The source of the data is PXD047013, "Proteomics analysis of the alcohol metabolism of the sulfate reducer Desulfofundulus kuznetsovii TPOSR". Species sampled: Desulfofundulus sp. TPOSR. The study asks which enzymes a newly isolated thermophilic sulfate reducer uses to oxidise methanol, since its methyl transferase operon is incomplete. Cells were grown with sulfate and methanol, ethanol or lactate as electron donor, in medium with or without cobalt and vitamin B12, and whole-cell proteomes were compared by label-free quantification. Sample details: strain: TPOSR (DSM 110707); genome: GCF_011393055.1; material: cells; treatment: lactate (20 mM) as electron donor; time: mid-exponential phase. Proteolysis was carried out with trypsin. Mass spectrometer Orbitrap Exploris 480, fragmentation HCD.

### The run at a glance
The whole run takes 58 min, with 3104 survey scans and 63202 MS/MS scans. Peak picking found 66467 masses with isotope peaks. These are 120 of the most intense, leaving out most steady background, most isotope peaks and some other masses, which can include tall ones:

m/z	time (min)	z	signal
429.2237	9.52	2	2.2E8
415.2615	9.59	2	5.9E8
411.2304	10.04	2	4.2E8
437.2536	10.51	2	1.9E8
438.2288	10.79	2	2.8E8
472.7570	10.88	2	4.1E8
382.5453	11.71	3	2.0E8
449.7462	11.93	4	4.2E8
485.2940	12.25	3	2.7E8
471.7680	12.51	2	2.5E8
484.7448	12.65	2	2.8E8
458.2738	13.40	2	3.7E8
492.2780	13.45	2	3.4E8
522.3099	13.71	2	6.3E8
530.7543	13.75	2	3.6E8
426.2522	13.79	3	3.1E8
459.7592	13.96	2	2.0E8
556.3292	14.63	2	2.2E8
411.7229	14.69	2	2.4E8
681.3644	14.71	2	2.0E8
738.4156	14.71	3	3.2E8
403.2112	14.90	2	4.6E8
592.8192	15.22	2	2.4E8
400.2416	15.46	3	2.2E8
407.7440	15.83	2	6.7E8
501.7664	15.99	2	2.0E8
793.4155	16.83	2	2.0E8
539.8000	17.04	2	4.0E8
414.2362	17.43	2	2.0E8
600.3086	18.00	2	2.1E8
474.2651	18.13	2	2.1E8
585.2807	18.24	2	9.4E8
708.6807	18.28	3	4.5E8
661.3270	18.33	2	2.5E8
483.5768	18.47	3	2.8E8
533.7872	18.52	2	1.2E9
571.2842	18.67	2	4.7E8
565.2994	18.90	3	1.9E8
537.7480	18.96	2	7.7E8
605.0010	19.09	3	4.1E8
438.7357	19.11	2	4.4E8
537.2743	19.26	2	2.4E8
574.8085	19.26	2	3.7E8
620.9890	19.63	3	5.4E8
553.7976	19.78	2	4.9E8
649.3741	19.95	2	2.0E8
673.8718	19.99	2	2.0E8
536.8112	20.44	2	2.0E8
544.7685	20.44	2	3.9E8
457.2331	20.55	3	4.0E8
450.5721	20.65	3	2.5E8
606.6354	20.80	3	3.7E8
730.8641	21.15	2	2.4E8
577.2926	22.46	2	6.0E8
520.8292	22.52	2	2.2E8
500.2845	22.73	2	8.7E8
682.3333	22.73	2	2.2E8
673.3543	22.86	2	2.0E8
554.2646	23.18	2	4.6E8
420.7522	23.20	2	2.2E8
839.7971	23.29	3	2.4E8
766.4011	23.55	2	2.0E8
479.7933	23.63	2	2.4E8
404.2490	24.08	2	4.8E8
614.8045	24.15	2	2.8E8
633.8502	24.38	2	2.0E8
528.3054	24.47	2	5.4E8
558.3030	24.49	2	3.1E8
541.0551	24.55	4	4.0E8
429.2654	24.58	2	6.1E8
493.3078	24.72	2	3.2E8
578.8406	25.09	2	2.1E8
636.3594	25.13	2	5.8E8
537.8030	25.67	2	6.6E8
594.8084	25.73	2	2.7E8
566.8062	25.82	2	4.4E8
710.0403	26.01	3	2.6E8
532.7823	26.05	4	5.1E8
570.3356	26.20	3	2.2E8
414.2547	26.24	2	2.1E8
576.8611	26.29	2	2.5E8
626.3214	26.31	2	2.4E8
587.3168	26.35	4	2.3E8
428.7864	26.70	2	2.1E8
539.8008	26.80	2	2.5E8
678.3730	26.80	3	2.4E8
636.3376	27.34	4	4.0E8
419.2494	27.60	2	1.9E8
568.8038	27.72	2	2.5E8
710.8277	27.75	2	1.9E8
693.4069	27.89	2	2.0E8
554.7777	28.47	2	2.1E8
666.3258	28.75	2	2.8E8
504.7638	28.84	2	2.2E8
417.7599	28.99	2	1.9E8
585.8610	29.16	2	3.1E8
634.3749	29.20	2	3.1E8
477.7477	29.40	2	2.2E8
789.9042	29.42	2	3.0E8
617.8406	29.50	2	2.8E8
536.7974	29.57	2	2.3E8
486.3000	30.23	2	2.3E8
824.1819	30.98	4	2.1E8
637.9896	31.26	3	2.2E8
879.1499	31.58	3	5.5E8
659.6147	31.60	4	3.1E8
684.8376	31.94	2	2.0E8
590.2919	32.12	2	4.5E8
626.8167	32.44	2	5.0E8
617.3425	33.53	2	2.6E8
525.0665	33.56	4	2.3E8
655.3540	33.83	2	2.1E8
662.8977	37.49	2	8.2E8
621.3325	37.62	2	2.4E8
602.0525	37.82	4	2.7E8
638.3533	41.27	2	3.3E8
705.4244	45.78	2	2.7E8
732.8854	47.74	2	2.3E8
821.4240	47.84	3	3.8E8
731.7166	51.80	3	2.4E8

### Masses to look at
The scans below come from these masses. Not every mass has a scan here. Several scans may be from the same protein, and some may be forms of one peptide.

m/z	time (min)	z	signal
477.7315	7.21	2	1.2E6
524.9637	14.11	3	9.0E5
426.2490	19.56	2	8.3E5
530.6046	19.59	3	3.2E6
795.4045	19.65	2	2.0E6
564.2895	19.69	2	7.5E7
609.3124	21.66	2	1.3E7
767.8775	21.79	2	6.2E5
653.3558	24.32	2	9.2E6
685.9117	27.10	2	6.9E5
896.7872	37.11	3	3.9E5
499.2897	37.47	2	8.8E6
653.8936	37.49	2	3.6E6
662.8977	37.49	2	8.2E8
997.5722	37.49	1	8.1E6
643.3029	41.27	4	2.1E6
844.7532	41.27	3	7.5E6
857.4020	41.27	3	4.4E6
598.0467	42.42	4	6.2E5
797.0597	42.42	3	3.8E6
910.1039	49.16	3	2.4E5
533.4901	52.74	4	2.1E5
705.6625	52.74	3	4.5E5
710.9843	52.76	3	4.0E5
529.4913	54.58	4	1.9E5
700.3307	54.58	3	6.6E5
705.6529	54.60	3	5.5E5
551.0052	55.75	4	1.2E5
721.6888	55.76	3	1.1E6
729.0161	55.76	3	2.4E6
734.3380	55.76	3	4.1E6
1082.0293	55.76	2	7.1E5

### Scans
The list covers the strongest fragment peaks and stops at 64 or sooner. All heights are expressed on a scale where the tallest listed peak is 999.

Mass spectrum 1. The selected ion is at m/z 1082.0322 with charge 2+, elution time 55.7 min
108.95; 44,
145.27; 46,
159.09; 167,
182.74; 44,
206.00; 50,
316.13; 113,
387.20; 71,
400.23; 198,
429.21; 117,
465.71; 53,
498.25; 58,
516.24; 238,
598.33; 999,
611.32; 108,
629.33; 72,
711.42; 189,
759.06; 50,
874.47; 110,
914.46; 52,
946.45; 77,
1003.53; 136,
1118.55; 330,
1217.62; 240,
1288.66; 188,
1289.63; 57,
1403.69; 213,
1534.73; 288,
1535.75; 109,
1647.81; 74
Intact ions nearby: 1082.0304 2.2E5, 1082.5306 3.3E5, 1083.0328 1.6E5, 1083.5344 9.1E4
Match: SIWELMDAVDEYIPTPQR
Posterior probability: 99%
Ion assignments: 598.33 is y5, 1118.55 is y9, 1534.73 is y13, 1217.62 is y10, 516.24 is b4, 1403.69 is y12, 400.23 is y3, 711.42 is y6, 1288.66 is y11, 159.09 is immonium W, 1003.53 is y8, 429.21 is int. IWE, 316.13 is int. WE, 874.47 is y7, 611.32 is b5-H2O, 946.45 is b8, 1647.81 is y14, 629.33 is b5, 387.20 is b3

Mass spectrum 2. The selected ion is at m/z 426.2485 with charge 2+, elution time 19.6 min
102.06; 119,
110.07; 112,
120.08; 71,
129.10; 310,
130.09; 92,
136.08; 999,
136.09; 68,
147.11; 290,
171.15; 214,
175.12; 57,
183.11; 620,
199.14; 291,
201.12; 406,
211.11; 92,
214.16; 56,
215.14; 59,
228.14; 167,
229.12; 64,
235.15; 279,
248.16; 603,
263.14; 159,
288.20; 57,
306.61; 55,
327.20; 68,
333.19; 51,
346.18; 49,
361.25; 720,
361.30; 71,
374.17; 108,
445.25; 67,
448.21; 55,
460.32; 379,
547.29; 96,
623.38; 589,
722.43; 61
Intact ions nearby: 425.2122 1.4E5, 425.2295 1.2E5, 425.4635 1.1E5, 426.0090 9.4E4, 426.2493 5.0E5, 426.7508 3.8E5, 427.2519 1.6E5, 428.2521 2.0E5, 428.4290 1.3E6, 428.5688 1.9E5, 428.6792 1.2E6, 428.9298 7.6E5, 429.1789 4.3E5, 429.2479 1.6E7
Match: EVYVLTK
Posterior probability: 99%
Ion assignments: 136.08 is immonium Y, 361.25 is y3, 248.16 is y2, 623.38 is y5, 201.12 is a2, 460.32 is y4, 129.10 is y1-H2O, 147.11 is y1, 235.15 is int. VY-CO, 263.14 is int. VY, 102.06 is a1, 374.17 is b3-H2O, 130.09 is y1-NH3, 211.11 is b2-H2O, 229.12 is b2, 215.14 is int. LT

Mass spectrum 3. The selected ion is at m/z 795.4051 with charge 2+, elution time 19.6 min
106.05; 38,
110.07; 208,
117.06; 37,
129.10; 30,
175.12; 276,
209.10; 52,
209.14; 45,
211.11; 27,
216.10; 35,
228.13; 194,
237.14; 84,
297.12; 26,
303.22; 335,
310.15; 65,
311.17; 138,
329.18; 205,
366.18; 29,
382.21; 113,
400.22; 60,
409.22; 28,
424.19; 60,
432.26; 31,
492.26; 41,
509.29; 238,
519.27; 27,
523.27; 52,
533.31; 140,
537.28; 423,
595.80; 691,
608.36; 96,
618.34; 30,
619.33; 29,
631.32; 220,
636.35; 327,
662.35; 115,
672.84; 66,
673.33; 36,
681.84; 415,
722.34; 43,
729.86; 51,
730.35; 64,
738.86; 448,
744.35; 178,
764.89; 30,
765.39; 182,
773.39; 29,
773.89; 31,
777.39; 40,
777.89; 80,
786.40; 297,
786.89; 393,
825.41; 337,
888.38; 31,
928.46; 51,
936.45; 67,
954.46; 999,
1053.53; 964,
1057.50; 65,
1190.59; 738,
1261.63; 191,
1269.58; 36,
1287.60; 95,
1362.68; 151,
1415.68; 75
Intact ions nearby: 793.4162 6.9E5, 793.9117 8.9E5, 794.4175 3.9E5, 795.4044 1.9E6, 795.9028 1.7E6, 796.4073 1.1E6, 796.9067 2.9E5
Match: INTAHVEYETEKR
Posterior probability: 99%
Ion assignments: 954.46 is y7, 1053.53 is y8, 1190.59 is y9, 595.80 is y9++, 738.86 is y12++, 537.28 is b5, 681.84 is y11++, 786.89 is prec-NH3++, 825.41 is y6, 303.22 is y2, 636.35 is b6, 786.40 is prec-H2O++, 175.12 is y1, 509.29 is a5, 631.32 is y10++, 110.07 is immonium H, 329.18 is b3, 228.13 is b2, 1261.63 is y10, 765.39 is b7, 1362.68 is y11, 533.31 is y4, 311.17 is b3-H2O, 662.35 is y5, 382.21 is b4-H2O, 608.36 is a6, 1287.60 is b11, 237.14 is int. HV, 1415.68 is b12, 936.45 is y7-H2O, 672.84 is y11-H2O++, 1057.50 is b9, 310.15 is int. TAH, 730.35 is y12-NH3++, 400.22 is b4, 424.19 is int. NTAH, 209.10 is int. AH, 729.86 is y12-H2O++, 928.46 is b8, 209.14 is int. HV-CO, 1269.58 is b11-H2O, 673.33 is y11-NH3++, 216.10 is int. NT, 432.26 is y3, 618.34 is b6-H2O, 366.18 is int. HVE, 619.33 is b6-NH3, 409.22 is int. TAHV, 519.27 is b5-H2O, 211.11 is b2-NH3

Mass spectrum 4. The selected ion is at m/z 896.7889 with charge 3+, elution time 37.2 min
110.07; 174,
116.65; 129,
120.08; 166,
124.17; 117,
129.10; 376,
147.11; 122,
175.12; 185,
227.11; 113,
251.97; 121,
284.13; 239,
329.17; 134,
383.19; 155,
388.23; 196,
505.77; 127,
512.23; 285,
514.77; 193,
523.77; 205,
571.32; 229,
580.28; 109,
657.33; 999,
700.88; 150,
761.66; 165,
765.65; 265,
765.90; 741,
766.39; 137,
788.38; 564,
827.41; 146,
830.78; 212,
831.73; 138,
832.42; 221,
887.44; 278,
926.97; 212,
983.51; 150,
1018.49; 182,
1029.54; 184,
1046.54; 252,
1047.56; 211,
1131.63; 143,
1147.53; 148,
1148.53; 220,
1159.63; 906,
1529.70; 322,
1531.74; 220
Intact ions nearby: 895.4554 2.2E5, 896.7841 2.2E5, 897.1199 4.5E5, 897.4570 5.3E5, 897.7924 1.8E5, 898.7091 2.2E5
Match: RTTDVTGTITLPEGVEMVMPGDNVR
Posterior probability: 90%
Ion assignments: 657.33 is y6, 1159.63 is b11, 788.38 is y7, 1529.70 is y14, 512.23 is int. PEGVE, 887.44 is y8, 1046.54 is b10, 284.13 is int. PEG, 571.32 is b11-H2O++, 832.42 is b8, 523.77 is b10++, 388.23 is y3, 514.77 is b10-H2O++, 175.12 is y1, 1029.54 is b10-NH3, 1018.49 is y9, 383.19 is int. PEGV, 1147.53 is y10, 1131.63 is a11, 329.17 is y6++

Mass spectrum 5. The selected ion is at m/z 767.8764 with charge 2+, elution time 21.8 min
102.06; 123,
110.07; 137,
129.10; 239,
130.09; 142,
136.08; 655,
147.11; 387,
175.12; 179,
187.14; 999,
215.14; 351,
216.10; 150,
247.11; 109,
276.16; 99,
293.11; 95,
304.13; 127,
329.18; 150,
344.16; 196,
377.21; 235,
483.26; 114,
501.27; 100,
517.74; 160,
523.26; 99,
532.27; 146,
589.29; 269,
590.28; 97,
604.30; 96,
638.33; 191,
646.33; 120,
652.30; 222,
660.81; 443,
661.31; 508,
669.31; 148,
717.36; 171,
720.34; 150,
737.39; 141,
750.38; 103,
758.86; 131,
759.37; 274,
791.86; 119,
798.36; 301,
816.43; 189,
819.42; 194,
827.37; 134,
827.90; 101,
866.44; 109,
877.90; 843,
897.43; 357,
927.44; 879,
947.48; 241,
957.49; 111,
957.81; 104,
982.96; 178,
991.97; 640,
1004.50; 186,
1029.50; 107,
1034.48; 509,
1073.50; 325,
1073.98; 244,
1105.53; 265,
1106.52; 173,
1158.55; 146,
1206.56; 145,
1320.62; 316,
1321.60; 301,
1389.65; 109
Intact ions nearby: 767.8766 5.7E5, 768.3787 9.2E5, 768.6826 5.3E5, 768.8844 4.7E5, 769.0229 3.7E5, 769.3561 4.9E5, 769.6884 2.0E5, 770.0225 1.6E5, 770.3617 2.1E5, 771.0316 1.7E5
Match: TINTAHVEYETEK
Posterior probability: 99%
Ion assignments: 187.14 is a2, 136.08 is immonium Y, 1034.48 is y8, 661.31 is y11++ 13C, 660.81 is y11++, 147.11 is y1, 897.43 is y7, 215.14 is b2, 1320.62 is y11, 798.36 is y6, 759.37 is prec-NH3++, 1105.53 is y9, 129.10 is y1-H2O, 377.21 is y3, 652.30 is y11-NH3++, 638.33 is b6, 717.36 is y12++, 517.74 is y8++, 216.10 is int. NT, 329.18 is b3, 669.31 is y5, 1158.55 is b10, 1206.56 is y10, 130.09 is y1-NH3, 737.39 is b7, 110.07 is immonium H, 758.86 is prec-H2O++, 102.06 is immonium E, 483.26 is b5-H2O, 866.44 is b8, 1029.50 is b9, 501.27 is b5, 276.16 is y2

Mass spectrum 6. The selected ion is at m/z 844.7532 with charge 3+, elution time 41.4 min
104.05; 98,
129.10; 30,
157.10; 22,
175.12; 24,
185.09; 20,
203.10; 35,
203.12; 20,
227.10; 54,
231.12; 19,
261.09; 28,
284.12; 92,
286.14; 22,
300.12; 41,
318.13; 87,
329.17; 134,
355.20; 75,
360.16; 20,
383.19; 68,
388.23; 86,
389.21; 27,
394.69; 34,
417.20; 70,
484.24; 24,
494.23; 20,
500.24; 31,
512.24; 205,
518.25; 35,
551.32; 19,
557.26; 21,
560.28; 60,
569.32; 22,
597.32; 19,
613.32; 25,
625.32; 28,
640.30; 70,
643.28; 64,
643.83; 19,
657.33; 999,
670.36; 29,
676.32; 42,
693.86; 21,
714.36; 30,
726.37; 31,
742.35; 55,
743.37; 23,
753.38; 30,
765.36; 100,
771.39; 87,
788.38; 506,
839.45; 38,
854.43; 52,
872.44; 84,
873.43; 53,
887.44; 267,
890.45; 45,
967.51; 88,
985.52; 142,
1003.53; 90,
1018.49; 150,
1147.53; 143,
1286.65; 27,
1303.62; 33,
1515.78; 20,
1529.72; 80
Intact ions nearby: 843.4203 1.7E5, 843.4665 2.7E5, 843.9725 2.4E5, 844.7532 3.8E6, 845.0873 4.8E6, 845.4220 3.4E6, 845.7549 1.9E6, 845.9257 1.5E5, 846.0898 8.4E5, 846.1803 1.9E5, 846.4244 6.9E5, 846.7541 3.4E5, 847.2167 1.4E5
Compared with scan 4, this peptide measures about 156.11 Da lighter. Shared peaks include scan 4's y3, y6, y6++, y7, y8, y9, y10 and y14. Shifted by that mass: that scan's b8 to 676.32 (b7 here), b10 to 890.45 (b9 here), b11 to 1003.53 (b10 here).
Match: TTDVTGTITLPEGVEMVMPGDNVR
Posterior probability: 99%
Ion assignments: 657.33 is y6, 788.38 is y7, 887.44 is y8, 512.24 is int. PEGVE, 1018.49 is y9, 1147.53 is y10, 985.52 is b10-H2O, 329.17 is y6++, 765.36 is y14++, 104.05 is immonium M, 284.12 is int. PEG, 1003.53 is b10, 771.39 is b8-H2O, 318.13 is b3, 388.23 is y3, 872.44 is y16++, 1529.72 is y14, 417.20 is b4, 640.30 is y6-NH3, 383.19 is int. PEGV, 643.28 is int. PEGVEM, 560.28 is y5, 227.10 is int. PE, 890.45 is b9, 676.32 is b7, 300.12 is b3-H2O, 518.25 is b5, 203.10 is b2, 394.69 is y7++, 1303.62 is y12, 500.24 is b5-H2O, 129.10 is int. GV-CO, 261.09 is int. EM, 1286.65 is b13, 389.21 is a4, 175.12 is y1, 157.10 is int. GV, 286.14 is int. EGV, 557.26 is b6-H2O, 360.16 is int. VEM, 203.12 is int. MV-CO, 185.09 is b2-H2O, 231.12 is int. MV

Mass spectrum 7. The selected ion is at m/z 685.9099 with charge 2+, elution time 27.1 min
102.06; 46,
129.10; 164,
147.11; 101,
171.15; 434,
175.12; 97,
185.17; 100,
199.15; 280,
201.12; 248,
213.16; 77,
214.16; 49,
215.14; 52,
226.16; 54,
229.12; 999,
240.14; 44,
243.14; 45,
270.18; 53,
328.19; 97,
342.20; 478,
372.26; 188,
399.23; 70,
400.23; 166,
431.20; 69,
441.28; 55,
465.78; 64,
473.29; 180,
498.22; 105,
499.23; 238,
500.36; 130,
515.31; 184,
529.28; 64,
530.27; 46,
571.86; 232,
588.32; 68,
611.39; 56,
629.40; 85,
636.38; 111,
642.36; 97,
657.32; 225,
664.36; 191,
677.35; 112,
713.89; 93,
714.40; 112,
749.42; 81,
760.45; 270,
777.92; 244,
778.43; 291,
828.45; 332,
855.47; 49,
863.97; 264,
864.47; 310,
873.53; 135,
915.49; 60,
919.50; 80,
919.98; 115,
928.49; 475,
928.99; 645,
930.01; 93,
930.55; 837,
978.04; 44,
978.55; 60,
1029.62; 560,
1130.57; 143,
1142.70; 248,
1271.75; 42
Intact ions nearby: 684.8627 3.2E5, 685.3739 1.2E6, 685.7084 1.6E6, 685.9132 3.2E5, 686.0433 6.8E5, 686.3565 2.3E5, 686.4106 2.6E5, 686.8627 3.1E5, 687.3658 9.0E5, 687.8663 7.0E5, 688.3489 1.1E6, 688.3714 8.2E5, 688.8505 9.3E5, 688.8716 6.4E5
Match: VEIVGLMEKPKK
Posterior probability: 99%
Ion assignments: 229.12 is b2, 930.55 is y8, 1029.62 is y9, 342.20 is b3, 760.45 is y6, 1142.70 is y10, 201.12 is a2, 571.86 is y10++, 372.26 is y3, 515.31 is y9++, 129.10 is y1-H2O, 873.53 is y7, 500.36 is y4, 636.38 is y11++, 147.11 is y1, 185.17 is int. IV-CO, 629.40 is y5, 213.16 is int. IV, 431.20 is int. GLME, 465.78 is y8++, 611.39 is y5-H2O, 441.28 is b4, 226.16 is int. KP, 270.18 is int. IVG, 215.14 is int. EI-CO, 102.06 is immonium E, 243.14 is int. EI, 1271.75 is y11

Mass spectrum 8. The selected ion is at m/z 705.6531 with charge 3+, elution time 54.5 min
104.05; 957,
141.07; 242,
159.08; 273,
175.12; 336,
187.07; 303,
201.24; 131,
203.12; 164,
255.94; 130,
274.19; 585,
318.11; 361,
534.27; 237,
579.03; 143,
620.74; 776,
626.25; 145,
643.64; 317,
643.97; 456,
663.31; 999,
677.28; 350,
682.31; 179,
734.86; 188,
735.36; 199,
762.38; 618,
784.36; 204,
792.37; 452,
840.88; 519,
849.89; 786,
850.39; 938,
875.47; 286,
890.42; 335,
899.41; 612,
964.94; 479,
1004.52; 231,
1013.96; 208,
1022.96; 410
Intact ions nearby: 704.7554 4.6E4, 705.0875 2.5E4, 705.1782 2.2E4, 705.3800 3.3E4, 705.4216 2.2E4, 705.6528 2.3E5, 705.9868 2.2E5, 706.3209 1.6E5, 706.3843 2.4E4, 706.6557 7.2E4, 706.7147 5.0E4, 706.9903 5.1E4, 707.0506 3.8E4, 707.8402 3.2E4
Match: ADMVDDAELLELVEMEVR, carrying a calcium ion in place of two protons (+37.947 Da) at an undetermined site
Posterior probability: 90%
Ion assignments: 663.31 is y5, 104.05 is immonium M, 850.39 is y14++ 13C, 849.89 is y14++, 762.38 is y6, 899.41 is y15++, 274.19 is y2, 840.88 is y14-H2O++, 964.94 is y16++, 792.37 is y13++, 318.11 is b3, 175.12 is y1, 890.42 is y15-H2O++, 187.07 is b2, 875.47 is y7, 159.08 is a2, 534.27 is y4, 1004.52 is y8, 1013.96 is y17-NH3++, 734.86 is y12++

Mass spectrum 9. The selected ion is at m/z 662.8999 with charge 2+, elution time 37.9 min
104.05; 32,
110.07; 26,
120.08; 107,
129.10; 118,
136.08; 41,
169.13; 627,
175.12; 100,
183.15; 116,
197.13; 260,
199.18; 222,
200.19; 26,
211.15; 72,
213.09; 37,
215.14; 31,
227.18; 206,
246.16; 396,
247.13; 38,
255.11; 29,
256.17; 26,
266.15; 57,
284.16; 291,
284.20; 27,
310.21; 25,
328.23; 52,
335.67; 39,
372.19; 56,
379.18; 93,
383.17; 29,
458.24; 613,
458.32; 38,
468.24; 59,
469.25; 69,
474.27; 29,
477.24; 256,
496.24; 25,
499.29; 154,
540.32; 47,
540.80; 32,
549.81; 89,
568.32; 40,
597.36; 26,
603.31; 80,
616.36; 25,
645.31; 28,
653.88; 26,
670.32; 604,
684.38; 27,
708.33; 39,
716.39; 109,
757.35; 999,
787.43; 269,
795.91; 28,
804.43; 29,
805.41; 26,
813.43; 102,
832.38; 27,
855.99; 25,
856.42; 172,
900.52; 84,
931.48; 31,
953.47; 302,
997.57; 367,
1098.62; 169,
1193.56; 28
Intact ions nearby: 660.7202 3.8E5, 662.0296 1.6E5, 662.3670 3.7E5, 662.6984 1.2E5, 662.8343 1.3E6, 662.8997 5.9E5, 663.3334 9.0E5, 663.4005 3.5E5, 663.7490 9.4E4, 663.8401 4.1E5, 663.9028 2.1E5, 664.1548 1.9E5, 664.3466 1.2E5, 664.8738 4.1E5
Match: LITPIAIEEGLR
Posterior probability: 99%
Ion assignments: 997.57 is y9, 787.43 is y7, 199.18 is a2, 227.18 is b2, 1098.62 is y10, 499.29 is y9++, 716.39 is y6, 175.12 is y1, 549.81 is y10++, 900.52 is y8, 603.31 is y5, 328.23 is b3, 540.80 is y10-H2O++, 474.27 is y4, 597.36 is y11-H2O++, 310.21 is b3-H2O

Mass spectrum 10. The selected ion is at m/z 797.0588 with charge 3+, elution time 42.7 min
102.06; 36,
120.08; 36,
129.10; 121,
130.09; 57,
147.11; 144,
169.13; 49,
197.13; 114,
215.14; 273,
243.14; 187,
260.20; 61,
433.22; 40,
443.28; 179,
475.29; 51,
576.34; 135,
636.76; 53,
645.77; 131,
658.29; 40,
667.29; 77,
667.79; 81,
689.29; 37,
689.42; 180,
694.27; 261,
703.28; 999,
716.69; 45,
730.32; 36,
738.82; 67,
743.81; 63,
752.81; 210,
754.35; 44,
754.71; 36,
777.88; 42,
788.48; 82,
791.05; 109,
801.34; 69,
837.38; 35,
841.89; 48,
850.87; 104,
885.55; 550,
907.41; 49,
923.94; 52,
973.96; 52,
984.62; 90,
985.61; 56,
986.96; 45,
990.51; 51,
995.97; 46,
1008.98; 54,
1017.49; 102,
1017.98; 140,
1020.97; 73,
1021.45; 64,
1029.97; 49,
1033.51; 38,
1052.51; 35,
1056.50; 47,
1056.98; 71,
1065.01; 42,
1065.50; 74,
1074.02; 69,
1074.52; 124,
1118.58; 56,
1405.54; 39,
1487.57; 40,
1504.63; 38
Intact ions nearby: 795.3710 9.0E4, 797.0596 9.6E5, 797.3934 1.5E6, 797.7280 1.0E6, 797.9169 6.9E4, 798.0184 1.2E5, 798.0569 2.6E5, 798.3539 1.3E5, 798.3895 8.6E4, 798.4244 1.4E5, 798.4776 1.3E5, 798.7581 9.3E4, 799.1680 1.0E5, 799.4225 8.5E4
Match: ELLSTYEFPGDDVPVITGSALK with a calcium ion in place of two protons (+37.947 Da) (unlocalised)
Posterior probability: 90%
Ion assignments: 885.55 is y9, 215.14 is a2, 243.14 is b2, 689.42 is y7, 443.28 is y9++, 147.11 is y1, 576.34 is y6, 1074.52 is y20++ 13C, 129.10 is y1-H2O, 197.13 is int. VP, 791.05 is prec-H2O+++, 1017.49 is y19++, 984.62 is y10, 788.48 is y8, 1065.50 is y20-NH3++, 1074.02 is y20++, 260.20 is y2, 130.09 is y1-NH3, 973.96 is y18++, 475.29 is y5, 169.13 is int. VP-CO, 1065.01 is y20-H2O++, 1405.54 is b12, 1504.63 is b13, 120.08 is immonium F, 102.06 is a1

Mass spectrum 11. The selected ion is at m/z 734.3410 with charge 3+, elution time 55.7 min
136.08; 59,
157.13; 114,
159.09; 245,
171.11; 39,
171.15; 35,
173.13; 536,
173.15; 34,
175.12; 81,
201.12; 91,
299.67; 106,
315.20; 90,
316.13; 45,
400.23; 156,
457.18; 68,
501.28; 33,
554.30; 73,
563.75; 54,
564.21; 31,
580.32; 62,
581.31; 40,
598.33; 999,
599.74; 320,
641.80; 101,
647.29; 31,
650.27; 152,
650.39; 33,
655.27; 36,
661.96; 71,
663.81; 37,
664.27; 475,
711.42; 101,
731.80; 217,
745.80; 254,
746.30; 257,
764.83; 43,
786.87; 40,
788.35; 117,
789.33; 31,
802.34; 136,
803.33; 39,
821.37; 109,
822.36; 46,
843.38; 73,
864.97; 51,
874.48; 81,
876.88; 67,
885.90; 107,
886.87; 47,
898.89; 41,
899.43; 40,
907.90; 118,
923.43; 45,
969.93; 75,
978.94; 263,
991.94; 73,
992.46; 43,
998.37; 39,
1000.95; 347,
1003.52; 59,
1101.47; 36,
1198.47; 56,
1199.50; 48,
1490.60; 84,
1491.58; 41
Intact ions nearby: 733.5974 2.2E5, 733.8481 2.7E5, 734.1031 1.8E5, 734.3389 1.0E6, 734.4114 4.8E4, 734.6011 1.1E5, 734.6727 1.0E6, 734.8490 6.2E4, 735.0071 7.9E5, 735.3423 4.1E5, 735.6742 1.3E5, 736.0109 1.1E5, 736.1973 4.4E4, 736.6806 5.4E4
Relative to scan 1, this peptide measures about 37.95 Da heavier. Recurring here: that scan's y3, y5, y6, y7 and y8.
Match: SIWELMDAVDEYIPTPQR with a potassium ion in place of a proton (+37.956 Da); the site is not settled
Posterior probability: 90%
Ion assignments: 598.33 is y5, 173.13 is a2, 1000.95 is y16++, 159.09 is immonium W, 400.23 is y3, 299.67 is y5++, 711.42 is y6, 201.12 is b2, 1490.60 is b12, 874.48 is y7, 175.12 is y1, 843.38 is y14++, 991.94 is y16-H2O++, 580.32 is y5-H2O, 1003.52 is y8, 136.08 is immonium Y, 316.13 is int. WE, 581.31 is y5-NH3, 171.11 is int. AV, 663.81 is y11++, 501.28 is y4

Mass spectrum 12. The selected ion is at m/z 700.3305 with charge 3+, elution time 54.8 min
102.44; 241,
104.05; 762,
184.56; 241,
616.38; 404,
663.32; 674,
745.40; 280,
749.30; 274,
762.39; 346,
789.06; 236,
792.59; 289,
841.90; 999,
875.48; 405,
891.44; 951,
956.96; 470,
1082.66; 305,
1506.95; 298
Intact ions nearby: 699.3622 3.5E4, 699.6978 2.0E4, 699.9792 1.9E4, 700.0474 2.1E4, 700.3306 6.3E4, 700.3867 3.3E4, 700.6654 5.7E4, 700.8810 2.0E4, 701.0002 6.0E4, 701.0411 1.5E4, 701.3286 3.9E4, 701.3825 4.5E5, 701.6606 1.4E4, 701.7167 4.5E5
Match: ADMVDDAELLELVEMEVR, carrying a sodium ion in place of a proton (+21.982 Da) at an undetermined site
Posterior probability: 40%
Ion assignments: 841.90 is y14++, 891.44 is y15++, 104.05 is immonium M, 663.32 is y5, 956.96 is y16++, 762.39 is y6

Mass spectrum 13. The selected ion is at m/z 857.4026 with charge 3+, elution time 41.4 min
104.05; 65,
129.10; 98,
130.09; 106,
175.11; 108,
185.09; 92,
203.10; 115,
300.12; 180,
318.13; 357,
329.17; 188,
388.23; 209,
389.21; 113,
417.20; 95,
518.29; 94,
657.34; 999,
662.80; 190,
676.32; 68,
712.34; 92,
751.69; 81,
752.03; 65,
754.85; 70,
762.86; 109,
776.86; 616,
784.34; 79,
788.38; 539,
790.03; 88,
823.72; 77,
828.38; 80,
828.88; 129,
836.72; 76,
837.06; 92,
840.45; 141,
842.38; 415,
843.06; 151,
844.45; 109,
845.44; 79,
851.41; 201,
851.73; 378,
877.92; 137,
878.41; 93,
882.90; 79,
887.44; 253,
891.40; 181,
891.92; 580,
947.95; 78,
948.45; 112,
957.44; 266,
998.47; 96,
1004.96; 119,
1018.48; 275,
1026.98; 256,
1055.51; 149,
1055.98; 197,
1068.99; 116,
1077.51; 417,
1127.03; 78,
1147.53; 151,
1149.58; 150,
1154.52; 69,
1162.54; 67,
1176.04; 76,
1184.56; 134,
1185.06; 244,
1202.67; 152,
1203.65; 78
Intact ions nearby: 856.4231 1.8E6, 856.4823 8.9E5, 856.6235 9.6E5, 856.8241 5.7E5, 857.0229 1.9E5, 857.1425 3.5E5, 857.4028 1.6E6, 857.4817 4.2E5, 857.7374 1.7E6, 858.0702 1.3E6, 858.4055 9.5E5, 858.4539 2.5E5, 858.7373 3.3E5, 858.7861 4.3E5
Compared with scan 6, this peptide measures about 37.95 Da heavier. Shared peaks include that scan's b7, y3, y6, y6++, y7, y8, y9 and y10. Moved by the same mass, divided by the ion's charge: that scan's y14++ to 784.34, y16++ to 891.40.
Match: TTDVTGTITLPEGVEMVMPGDNVR, carrying a calcium ion in place of two protons (+37.947 Da) at an undetermined site
Posterior probability: 90%
Ion assignments: 657.34 is y6, 788.38 is y7, 1077.51 is y20++, 851.73 is prec-NH3+++, 318.13 is b3, 1018.48 is y9, 1026.98 is y19++, 887.44 is y8, 1185.06 is y22++ 13C, 388.23 is y3, 851.41 is prec-H2O+++, 329.17 is y6++, 891.40 is y16++, 300.12 is b3-H2O, 1147.53 is y10, 1184.56 is y22++, 1068.99 is y20-NH3++, 203.10 is b2, 389.21 is a4, 948.45 is y17++ 13C, 175.11 is a2, 998.47 is y18++, 417.20 is b4, 185.09 is b2-H2O, 784.34 is y14++, 882.90 is y16-NH3++, 947.95 is y17++, 1127.03 is y21++, 823.72 is y23+++, 1176.04 is y22-NH3++, 676.32 is b7, 104.05 is immonium M

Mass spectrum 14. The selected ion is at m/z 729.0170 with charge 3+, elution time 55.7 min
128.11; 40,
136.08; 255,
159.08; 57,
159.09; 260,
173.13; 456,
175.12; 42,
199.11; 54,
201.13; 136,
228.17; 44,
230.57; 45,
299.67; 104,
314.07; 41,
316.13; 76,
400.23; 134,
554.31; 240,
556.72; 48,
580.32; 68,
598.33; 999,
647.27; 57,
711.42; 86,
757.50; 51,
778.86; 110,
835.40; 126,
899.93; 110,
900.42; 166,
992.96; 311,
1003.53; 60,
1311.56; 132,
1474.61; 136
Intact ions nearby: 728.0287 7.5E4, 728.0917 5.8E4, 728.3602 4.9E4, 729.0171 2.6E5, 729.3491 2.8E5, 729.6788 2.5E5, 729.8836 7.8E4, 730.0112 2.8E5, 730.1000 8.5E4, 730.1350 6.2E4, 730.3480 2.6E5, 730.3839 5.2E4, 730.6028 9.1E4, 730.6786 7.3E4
Compared with scan 1, the neutral mass is about 21.98 Da heavier. Recurring here: scan 1's y3, y5, y6 and y8.
Match: SIWELMDAVDEYIPTPQR plus a sodium ion in place of a proton (+21.982 Da), site not determined
Posterior probability: 90%
Ion assignments: 598.33 is y5, 173.13 is a2, 992.96 is y16++, 159.09 is immonium W, 136.08 is immonium Y, 201.13 is b2, 1474.61 is b12, 400.23 is y3, 1311.56 is b11, 835.40 is y14++, 899.93 is y15++, 778.86 is y13++, 299.67 is y5++, 711.42 is y6, 580.32 is y5-H2O, 1003.53 is y8, 199.11 is int. PT, 175.12 is y1

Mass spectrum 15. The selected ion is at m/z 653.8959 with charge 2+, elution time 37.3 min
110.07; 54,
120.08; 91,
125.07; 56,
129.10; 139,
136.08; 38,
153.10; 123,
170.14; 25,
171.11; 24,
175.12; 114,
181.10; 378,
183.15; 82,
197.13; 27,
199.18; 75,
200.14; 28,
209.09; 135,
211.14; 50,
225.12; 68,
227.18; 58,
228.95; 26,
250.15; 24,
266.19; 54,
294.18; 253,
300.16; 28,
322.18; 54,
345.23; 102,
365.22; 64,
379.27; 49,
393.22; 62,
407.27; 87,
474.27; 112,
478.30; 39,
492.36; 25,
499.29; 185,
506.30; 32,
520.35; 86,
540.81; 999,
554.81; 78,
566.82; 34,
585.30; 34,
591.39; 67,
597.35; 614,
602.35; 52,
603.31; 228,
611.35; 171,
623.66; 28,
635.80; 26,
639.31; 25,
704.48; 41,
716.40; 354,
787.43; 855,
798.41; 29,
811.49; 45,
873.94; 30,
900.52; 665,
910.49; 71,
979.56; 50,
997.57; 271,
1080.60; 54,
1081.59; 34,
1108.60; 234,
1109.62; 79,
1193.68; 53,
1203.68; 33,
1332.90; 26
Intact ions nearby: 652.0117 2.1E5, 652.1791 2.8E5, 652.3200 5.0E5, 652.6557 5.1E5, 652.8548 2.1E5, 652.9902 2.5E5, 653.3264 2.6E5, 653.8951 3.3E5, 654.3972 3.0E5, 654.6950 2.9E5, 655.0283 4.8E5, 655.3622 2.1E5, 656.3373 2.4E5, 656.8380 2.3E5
Compared with scan 9, this peptide measures about 18.01 Da lighter. Recurring here: scan 9's y1, y4, y5, y6, y7, y8, y9 and y9++. Shifted by that mass, divided by the ion's charge: that scan's y10 to 1080.60, y10++ to 540.81.
Match: LIT(-h2o)PIAIEEGLR
Posterior probability: 90%
Ion assignments: 540.81 is y10++, 787.43 is y7, 900.52 is y8, 597.35 is y11++, 181.10 is int. T(-h2o)P, 716.40 is y6, 997.57 is y9, 294.18 is int. IT(-h2o)P, 603.31 is y5, 499.29 is y9++, 153.10 is int. T(-h2o)P-CO, 175.12 is y1, 474.27 is y4, 345.23 is y3, 407.27 is b4, 520.35 is b5, 183.15 is int. PI-CO, 199.18 is a2, 591.39 is b6, 365.22 is int. T(-h2o)PIA, 227.18 is b2, 1080.60 is y10, 1193.68 is y11, 979.56 is y9-H2O, 211.14 is int. PI, 379.27 is a4, 704.48 is b7, 585.30 is y5-H2O, 300.16 is int. EGL, 197.13 is int. IT(-h2o), 492.36 is a5, 171.11 is int. GL

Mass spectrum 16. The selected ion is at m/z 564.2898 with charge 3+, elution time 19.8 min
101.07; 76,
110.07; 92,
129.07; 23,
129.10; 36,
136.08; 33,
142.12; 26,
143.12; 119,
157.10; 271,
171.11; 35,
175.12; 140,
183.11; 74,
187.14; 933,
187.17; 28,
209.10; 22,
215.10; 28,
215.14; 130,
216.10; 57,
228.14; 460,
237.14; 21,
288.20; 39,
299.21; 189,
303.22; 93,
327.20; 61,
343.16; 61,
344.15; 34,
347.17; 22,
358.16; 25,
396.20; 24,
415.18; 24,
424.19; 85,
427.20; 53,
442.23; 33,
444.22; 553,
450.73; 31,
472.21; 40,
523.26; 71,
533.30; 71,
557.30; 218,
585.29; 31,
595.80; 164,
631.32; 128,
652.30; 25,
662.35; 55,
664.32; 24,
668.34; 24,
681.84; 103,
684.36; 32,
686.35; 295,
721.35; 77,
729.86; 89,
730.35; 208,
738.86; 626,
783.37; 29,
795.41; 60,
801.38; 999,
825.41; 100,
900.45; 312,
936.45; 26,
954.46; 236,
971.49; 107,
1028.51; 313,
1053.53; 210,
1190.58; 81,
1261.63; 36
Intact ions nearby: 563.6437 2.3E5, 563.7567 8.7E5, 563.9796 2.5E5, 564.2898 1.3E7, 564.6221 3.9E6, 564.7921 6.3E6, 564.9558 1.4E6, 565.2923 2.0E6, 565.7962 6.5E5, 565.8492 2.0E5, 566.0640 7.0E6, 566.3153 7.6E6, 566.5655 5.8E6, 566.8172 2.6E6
Against scan 3, the neutral mass is about 101.05 Da heavier. The peaks in common include scan 3's y7, y8, y9, y9++, y10, y10++, y11++ and y12++.
Match: TINTAHVEYETEKR
Posterior probability: 99%
Ion assignments: 187.14 is a2, 738.86 is y12++, 228.14 is int. IN, 954.46 is y7, 1053.53 is y8, 730.35 is y12-NH3++, 595.80 is y9++, 175.12 is y1, 215.14 is b2, 631.32 is y10++, 681.84 is y11++, 825.41 is y6, 303.22 is y2, 110.07 is immonium H, 729.86 is y12-H2O++, 424.19 is int. NTAH, 1190.58 is y9, 533.30 is y4, 795.41 is y13++, 216.10 is int. NT, 662.35 is y5, 1261.63 is y10, 136.08 is immonium Y, 936.45 is y7-H2O, 209.10 is int. AH, 237.14 is int. HV

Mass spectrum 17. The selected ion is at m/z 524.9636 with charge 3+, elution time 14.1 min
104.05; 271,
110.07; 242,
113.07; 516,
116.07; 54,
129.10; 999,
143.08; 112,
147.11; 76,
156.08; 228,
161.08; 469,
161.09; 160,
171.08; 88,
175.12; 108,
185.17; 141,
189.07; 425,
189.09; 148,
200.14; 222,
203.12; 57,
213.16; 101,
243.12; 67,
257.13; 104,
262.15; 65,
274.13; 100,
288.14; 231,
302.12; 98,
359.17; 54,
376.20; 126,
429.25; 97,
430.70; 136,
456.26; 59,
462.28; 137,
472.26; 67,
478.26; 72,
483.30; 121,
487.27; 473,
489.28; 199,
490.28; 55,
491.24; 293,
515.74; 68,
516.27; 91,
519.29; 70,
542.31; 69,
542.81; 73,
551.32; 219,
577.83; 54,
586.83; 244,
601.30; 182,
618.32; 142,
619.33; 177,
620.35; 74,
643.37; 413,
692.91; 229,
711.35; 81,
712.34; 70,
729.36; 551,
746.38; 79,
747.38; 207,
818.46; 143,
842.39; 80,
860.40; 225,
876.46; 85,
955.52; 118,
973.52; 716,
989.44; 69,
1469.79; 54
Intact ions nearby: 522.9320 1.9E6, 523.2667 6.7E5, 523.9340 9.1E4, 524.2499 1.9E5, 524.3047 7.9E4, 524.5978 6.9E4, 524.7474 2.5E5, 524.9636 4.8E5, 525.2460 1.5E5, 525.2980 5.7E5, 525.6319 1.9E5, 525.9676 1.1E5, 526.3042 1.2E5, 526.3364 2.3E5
Match: GMVLAKPGSIKPHTH
Posterior probability: 99%
Ion assignments: 973.52 is y9, 487.27 is y9++, 161.08 is a2, 189.07 is b2, 643.37 is y12++, 491.24 is y4, 104.05 is immonium M, 586.83 is y11++, 110.07 is immonium H, 288.14 is b3, 692.91 is y13++, 156.08 is y1, 200.14 is int. AK, 551.32 is y10++, 619.33 is y5, 185.17 is int. VL-CO, 462.28 is y13+++, 483.30 is int. PGSIK, 955.52 is y9-H2O, 257.13 is y2, 213.16 is int. VL, 429.25 is y12+++, 876.46 is y8, 478.26 is y9-H2O++, 519.29 is prec-NH3+++, 542.31 is y10-H2O++, 472.26 is b5, 577.83 is y11-H2O++

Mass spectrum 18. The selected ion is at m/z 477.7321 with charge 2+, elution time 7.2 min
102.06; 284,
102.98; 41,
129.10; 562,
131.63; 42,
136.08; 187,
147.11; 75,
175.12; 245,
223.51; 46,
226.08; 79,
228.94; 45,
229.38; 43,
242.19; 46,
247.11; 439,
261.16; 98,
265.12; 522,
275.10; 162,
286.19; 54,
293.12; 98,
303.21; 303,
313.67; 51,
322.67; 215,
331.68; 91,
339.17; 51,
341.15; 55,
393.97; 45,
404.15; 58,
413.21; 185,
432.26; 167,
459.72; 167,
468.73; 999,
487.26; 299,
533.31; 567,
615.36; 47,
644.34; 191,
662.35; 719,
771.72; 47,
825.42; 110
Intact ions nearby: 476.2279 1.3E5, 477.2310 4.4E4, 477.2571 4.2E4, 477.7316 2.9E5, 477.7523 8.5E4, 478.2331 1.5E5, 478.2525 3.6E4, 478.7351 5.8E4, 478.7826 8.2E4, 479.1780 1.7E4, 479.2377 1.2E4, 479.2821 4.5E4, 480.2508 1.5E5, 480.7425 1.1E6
Relative to scan 3, the neutral mass is about 635.35 Da lighter. The peaks in common include scan 3's y1, y2, y3, y4, y5 and y6. Moved by the same mass: scan 3's b8 to 293.12 (b2 here).
Match: EYETEKR
Posterior probability: 99%
Ion assignments: 468.73 is prec-H2O++, 662.35 is y5, 533.31 is y4, 265.12 is a2, 303.21 is y2, 102.06 is a1, 175.12 is y1, 322.67 is y5-H2O++, 644.34 is y5-H2O, 136.08 is immonium Y, 413.21 is y6++, 432.26 is y3, 275.10 is b2-H2O, 825.42 is y6, 293.12 is b2, 331.68 is y5++, 404.15 is b3-H2O, 286.19 is y2-NH3

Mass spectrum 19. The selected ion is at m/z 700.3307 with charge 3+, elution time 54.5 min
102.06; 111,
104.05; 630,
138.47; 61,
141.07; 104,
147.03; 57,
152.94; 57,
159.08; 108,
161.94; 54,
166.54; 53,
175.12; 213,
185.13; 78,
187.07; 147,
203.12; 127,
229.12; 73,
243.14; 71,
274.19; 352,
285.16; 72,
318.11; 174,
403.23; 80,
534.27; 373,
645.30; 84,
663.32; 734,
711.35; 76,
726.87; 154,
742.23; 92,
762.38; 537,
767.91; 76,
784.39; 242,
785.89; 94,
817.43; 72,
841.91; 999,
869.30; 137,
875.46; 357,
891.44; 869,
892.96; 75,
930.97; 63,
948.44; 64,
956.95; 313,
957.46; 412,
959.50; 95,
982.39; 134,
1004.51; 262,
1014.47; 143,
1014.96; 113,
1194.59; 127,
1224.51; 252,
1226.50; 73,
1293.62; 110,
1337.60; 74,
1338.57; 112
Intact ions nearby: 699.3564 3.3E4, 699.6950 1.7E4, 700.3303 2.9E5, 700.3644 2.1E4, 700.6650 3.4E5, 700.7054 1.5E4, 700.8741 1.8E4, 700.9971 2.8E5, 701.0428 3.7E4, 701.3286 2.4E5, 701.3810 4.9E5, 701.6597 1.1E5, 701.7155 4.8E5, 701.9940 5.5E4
Compared with scan 8, this peptide measures about 15.97 Da lighter. The peaks in common include that scan's b3, y1, y2, y4, y5, y6, y7 and y8. Shifted by that mass, divided by the ion's charge: that scan's y12++ to 726.87, y13++ to 784.39, y14++ to 841.91, y15++ to 891.44, y16++ to 956.95.
Match: ADMVDDAELLELVEMEVR, carrying a sodium ion in place of a proton (+21.982 Da) at an undetermined site
Posterior probability: 90%
Ion assignments: 841.91 is y14++, 891.44 is y15++, 663.32 is y5, 104.05 is immonium M, 762.38 is y6, 957.46 is y16++ 13C, 534.27 is y4, 875.46 is y7, 274.19 is y2, 956.95 is y16++, 1004.51 is y8, 1224.51 is b11, 784.39 is y13++, 175.12 is y1, 318.11 is b3, 726.87 is y12++, 187.07 is b2, 1014.47 is y17++, 869.30 is b8, 982.39 is b9, 102.06 is immonium E, 159.08 is a2, 645.30 is y5-H2O, 403.23 is y3, 1337.60 is b12, 229.12 is int. VE, 243.14 is int. LE, 948.44 is y16-NH3++

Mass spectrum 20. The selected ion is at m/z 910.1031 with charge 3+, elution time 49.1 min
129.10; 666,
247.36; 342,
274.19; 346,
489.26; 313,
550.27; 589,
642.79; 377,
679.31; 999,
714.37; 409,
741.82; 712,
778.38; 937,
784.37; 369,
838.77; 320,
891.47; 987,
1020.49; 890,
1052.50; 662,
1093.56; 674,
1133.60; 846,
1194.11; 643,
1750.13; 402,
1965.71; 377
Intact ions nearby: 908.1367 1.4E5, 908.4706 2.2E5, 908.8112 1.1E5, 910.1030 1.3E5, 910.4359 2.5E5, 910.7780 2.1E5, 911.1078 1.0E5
Match: VYMNKADMVDDAELLELVEM(ox)EVR
Posterior probability: 90%
Ion assignments: 679.31 is y5, 891.47 is y7, 778.38 is y6, 1020.49 is y8, 1133.60 is y9, 741.82 is b13++, 1052.50 is b9, 550.27 is y4, 274.19 is y2

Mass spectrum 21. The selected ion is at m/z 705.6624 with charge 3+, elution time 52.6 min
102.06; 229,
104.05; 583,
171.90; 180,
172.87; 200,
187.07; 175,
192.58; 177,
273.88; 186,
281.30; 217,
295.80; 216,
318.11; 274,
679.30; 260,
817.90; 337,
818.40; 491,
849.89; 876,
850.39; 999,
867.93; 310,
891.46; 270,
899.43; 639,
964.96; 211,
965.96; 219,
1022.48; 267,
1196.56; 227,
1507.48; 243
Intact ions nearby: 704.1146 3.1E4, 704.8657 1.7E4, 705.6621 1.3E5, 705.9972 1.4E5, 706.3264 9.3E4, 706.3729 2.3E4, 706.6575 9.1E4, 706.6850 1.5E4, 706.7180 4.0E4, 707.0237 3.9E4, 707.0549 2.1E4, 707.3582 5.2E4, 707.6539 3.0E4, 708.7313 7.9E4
Match: ADMVDDAELLELVEM(ox)EVR + a sodium ion in place of a proton (+21.982 Da) (site open)
Posterior probability: 40%
Ion assignments: 850.39 is y14++ 13C, 849.89 is y14++, 899.43 is y15++, 104.05 is immonium M, 818.40 is y14-CH4SO++ 13C, 817.90 is y14-CH4SO++, 318.11 is b3, 891.46 is y7, 1022.48 is y17++, 679.30 is y5, 102.06 is immonium E, 964.96 is y16++, 187.07 is b2

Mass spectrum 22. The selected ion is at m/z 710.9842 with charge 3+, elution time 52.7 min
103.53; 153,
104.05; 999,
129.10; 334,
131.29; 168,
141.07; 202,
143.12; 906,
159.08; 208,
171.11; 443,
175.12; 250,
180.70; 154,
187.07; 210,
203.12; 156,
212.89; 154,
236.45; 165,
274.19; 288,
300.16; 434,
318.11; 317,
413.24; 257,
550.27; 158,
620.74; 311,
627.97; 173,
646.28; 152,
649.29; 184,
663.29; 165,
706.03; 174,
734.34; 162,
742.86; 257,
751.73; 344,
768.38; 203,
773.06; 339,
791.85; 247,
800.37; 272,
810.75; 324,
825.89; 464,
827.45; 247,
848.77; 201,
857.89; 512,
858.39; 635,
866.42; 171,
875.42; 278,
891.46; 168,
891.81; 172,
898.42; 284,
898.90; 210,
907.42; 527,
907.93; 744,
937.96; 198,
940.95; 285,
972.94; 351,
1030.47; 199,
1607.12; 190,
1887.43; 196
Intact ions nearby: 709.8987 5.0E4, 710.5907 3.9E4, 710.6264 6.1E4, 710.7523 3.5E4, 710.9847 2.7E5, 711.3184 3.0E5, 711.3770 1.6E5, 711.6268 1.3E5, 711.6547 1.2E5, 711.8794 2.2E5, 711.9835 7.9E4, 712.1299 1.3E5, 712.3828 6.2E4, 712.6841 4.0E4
Against scan 8, this peptide measures about 15.99 Da heavier. Shared peaks include that scan's b2, b3, y1 and y2. Shifted by that mass, divided by the ion's charge: that scan's y4 to 550.27, y7 to 891.46, y12++ to 742.86, y13++ to 800.37, y14++ to 857.89.
Match: ADMVDDAELLELVEM(ox)EVR with a calcium ion in place of two protons (+37.947 Da); the site is not settled
Posterior probability: 90%
Ion assignments: 104.05 is immonium M, 907.93 is y15++ 13C, 858.39 is y14++ 13C, 907.42 is y15++, 857.89 is y14++, 825.89 is y14-CH4SO++, 972.94 is y16++, 318.11 is b3, 274.19 is y2, 898.42 is y15-H2O++, 875.42 is y15-CH4SO++, 800.37 is y13++, 742.86 is y12++, 175.12 is y1, 791.85 is y13-NH3++, 898.90 is y15-NH3++, 187.07 is b2, 159.08 is a2, 1030.47 is y17++, 891.46 is y7, 734.34 is y12-NH3++, 550.27 is y4

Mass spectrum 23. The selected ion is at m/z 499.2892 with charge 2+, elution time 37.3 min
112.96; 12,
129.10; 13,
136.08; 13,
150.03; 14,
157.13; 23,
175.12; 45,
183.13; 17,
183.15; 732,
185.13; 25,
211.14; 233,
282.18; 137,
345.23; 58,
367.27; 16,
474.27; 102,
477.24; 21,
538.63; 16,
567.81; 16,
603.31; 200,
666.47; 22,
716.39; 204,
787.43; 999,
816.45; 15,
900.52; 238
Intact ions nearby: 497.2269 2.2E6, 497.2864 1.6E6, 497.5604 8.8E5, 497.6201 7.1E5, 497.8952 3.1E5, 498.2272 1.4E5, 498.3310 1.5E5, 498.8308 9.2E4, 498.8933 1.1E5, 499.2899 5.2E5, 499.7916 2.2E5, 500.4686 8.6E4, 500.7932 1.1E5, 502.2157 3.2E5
Relative to scan 9, the neutral mass is about 327.22 Da lighter. The two peak together, so the shorter may have broken off the longer in the ion source. The peaks in common include scan 9's y1, y4, y5, y6, y7 and y8.
Match: PIAIEEGLR
Posterior probability: 85%
Competing matches: PLALEEVAR (10%)
More than one sequence is compatible with the scan.
Ion assignments (best match): 787.43 is y7, 183.15 is a2, 900.52 is y8, 211.14 is b2, 716.39 is y6, 603.31 is y5, 282.18 is b3, 474.27 is y4, 345.23 is y3, 175.12 is y1, 185.13 is int. IA, 157.13 is int. IA-CO

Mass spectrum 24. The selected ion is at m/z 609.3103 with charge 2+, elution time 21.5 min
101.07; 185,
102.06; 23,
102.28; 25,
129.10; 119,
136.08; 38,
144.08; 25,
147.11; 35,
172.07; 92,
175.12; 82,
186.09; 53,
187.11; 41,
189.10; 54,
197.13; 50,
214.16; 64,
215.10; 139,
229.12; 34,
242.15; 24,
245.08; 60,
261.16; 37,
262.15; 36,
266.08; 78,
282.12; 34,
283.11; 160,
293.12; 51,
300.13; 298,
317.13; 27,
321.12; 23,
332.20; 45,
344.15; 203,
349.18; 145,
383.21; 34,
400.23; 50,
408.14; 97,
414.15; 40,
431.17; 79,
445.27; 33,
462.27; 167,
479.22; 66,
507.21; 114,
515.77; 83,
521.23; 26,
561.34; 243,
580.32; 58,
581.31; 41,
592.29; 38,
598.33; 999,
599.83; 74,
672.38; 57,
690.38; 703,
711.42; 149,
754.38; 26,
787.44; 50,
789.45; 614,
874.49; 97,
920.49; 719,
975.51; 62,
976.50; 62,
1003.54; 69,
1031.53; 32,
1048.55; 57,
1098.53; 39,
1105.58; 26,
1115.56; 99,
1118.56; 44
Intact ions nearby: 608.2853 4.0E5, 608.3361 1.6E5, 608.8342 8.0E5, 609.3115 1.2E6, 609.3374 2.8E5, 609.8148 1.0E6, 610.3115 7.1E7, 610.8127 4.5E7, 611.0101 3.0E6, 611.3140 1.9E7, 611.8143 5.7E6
Relative to scan 1, this peptide measures about 945.44 Da lighter. The peaks in common include scan 1's y3, y5, y6, y7 and y9.
Match: VDEYIPTPQR
Posterior probability: 90%
Ion assignments: 598.33 is y5, 344.15 is b3, 101.07 is immonium Q, 711.42 is y6, 215.10 is b2, 507.21 is b4, 408.14 is int. DEY, 874.49 is y7, 175.12 is y1, 479.22 is a4, 580.32 is y5-H2O, 400.23 is y3, 1118.56 is y9, 187.11 is a2, 581.31 is y5-NH3, 136.08 is immonium Y, 383.21 is y3-NH3, 521.23 is int. DEYI, 102.06 is immonium E

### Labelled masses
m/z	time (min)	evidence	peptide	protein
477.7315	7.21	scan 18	EYETEKR	tuf
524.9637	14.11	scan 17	GMVLAKPGSIKPHTH	tuf
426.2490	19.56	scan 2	EVYVLTK	tuf
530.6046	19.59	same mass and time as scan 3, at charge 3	INTAHVEYETEKR	tuf
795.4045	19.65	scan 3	INTAHVEYETEKR	tuf
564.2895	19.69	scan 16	TINTAHVEYETEKR	tuf
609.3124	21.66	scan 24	VDEYIPTPQR	tuf
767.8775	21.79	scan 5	TINTAHVEYETEK	tuf
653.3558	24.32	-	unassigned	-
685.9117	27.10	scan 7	VEIVGLMEKPKK	tuf
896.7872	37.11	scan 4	RTTDVTGTITLPEGVEMVMPGDNVR	tuf
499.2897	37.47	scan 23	PIAIEEGLR	tuf
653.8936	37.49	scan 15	LIT(-h2o)PIAIEEGLR	tuf
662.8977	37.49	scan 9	LITPIAIEEGLR	tuf
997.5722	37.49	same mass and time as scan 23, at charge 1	PIAIEEGLR	tuf
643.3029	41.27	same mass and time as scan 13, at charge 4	TTDVTGTITLPEGVEMVMPGDNVR + a calcium ion in place of two protons (+37.947 Da) (site open)	tuf
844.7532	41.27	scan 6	TTDVTGTITLPEGVEMVMPGDNVR	tuf
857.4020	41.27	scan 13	TTDVTGTITLPEGVEMVMPGDNVR and a calcium ion in place of two protons (+37.947 Da), position not fixed by the fragments	tuf
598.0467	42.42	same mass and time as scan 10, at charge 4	ELLSTYEFPGDDVPVITGSALK + a calcium ion in place of two protons (+37.947 Da) (site open)	tuf
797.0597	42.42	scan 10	ELLSTYEFPGDDVPVITGSALK + a calcium ion in place of two protons (+37.947 Da) (site open)	tuf
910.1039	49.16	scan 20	VYMNKADMVDDAELLELVEM(ox)EVR	tuf
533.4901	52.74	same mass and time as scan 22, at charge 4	ADMVDDAELLELVEM(ox)EVR plus a calcium ion in place of two protons (+37.947 Da), site not determined	tuf
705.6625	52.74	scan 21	ADMVDDAELLELVEM(ox)EVR, carrying a sodium ion in place of a proton (+21.982 Da) at an undetermined site (only a guess)	tuf, if the peptide is right
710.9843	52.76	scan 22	ADMVDDAELLELVEM(ox)EVR, carrying a calcium ion in place of two protons (+37.947 Da) at an undetermined site	tuf
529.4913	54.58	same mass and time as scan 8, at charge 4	ADMVDDAELLELVEMEVR with a calcium ion in place of two protons (+37.947 Da) (unlocalised)	tuf
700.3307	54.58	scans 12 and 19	ADMVDDAELLELVEMEVR plus a sodium ion in place of a proton (+21.982 Da), site not determined	tuf
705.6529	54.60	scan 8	ADMVDDAELLELVEMEVR with a calcium ion in place of two protons (+37.947 Da) (unlocalised)	tuf
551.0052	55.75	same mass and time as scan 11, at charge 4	SIWELMDAVDEYIPTPQR, carrying a potassium ion in place of a proton (+37.956 Da) at an undetermined site	tuf
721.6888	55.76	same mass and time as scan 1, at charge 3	SIWELMDAVDEYIPTPQR	tuf
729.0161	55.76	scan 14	SIWELMDAVDEYIPTPQR with a sodium ion in place of a proton (+21.982 Da) (unlocalised)	tuf
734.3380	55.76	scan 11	SIWELMDAVDEYIPTPQR and a potassium ion in place of a proton (+37.956 Da), position not fixed by the fragments	tuf
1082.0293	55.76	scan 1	SIWELMDAVDEYIPTPQR	tuf

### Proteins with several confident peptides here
- Scans 1, 2, 3, 4, 5, 6, 7, 8, 9, 10, 11, 13, 14, 15, 16, 17, 18, 19, 20, 22, 23 and 24: 16 peptides of Elongation factor Tu (tuf, A0A1M6M036, Desulfofundulus thermosubterraneus). These scans cover residues 62-75, 133-177, 193-210, 248-259, 296-310, 314-320, 340-364 and 369-380 of its 400 residues. Scans 12 and 21 may belong here too.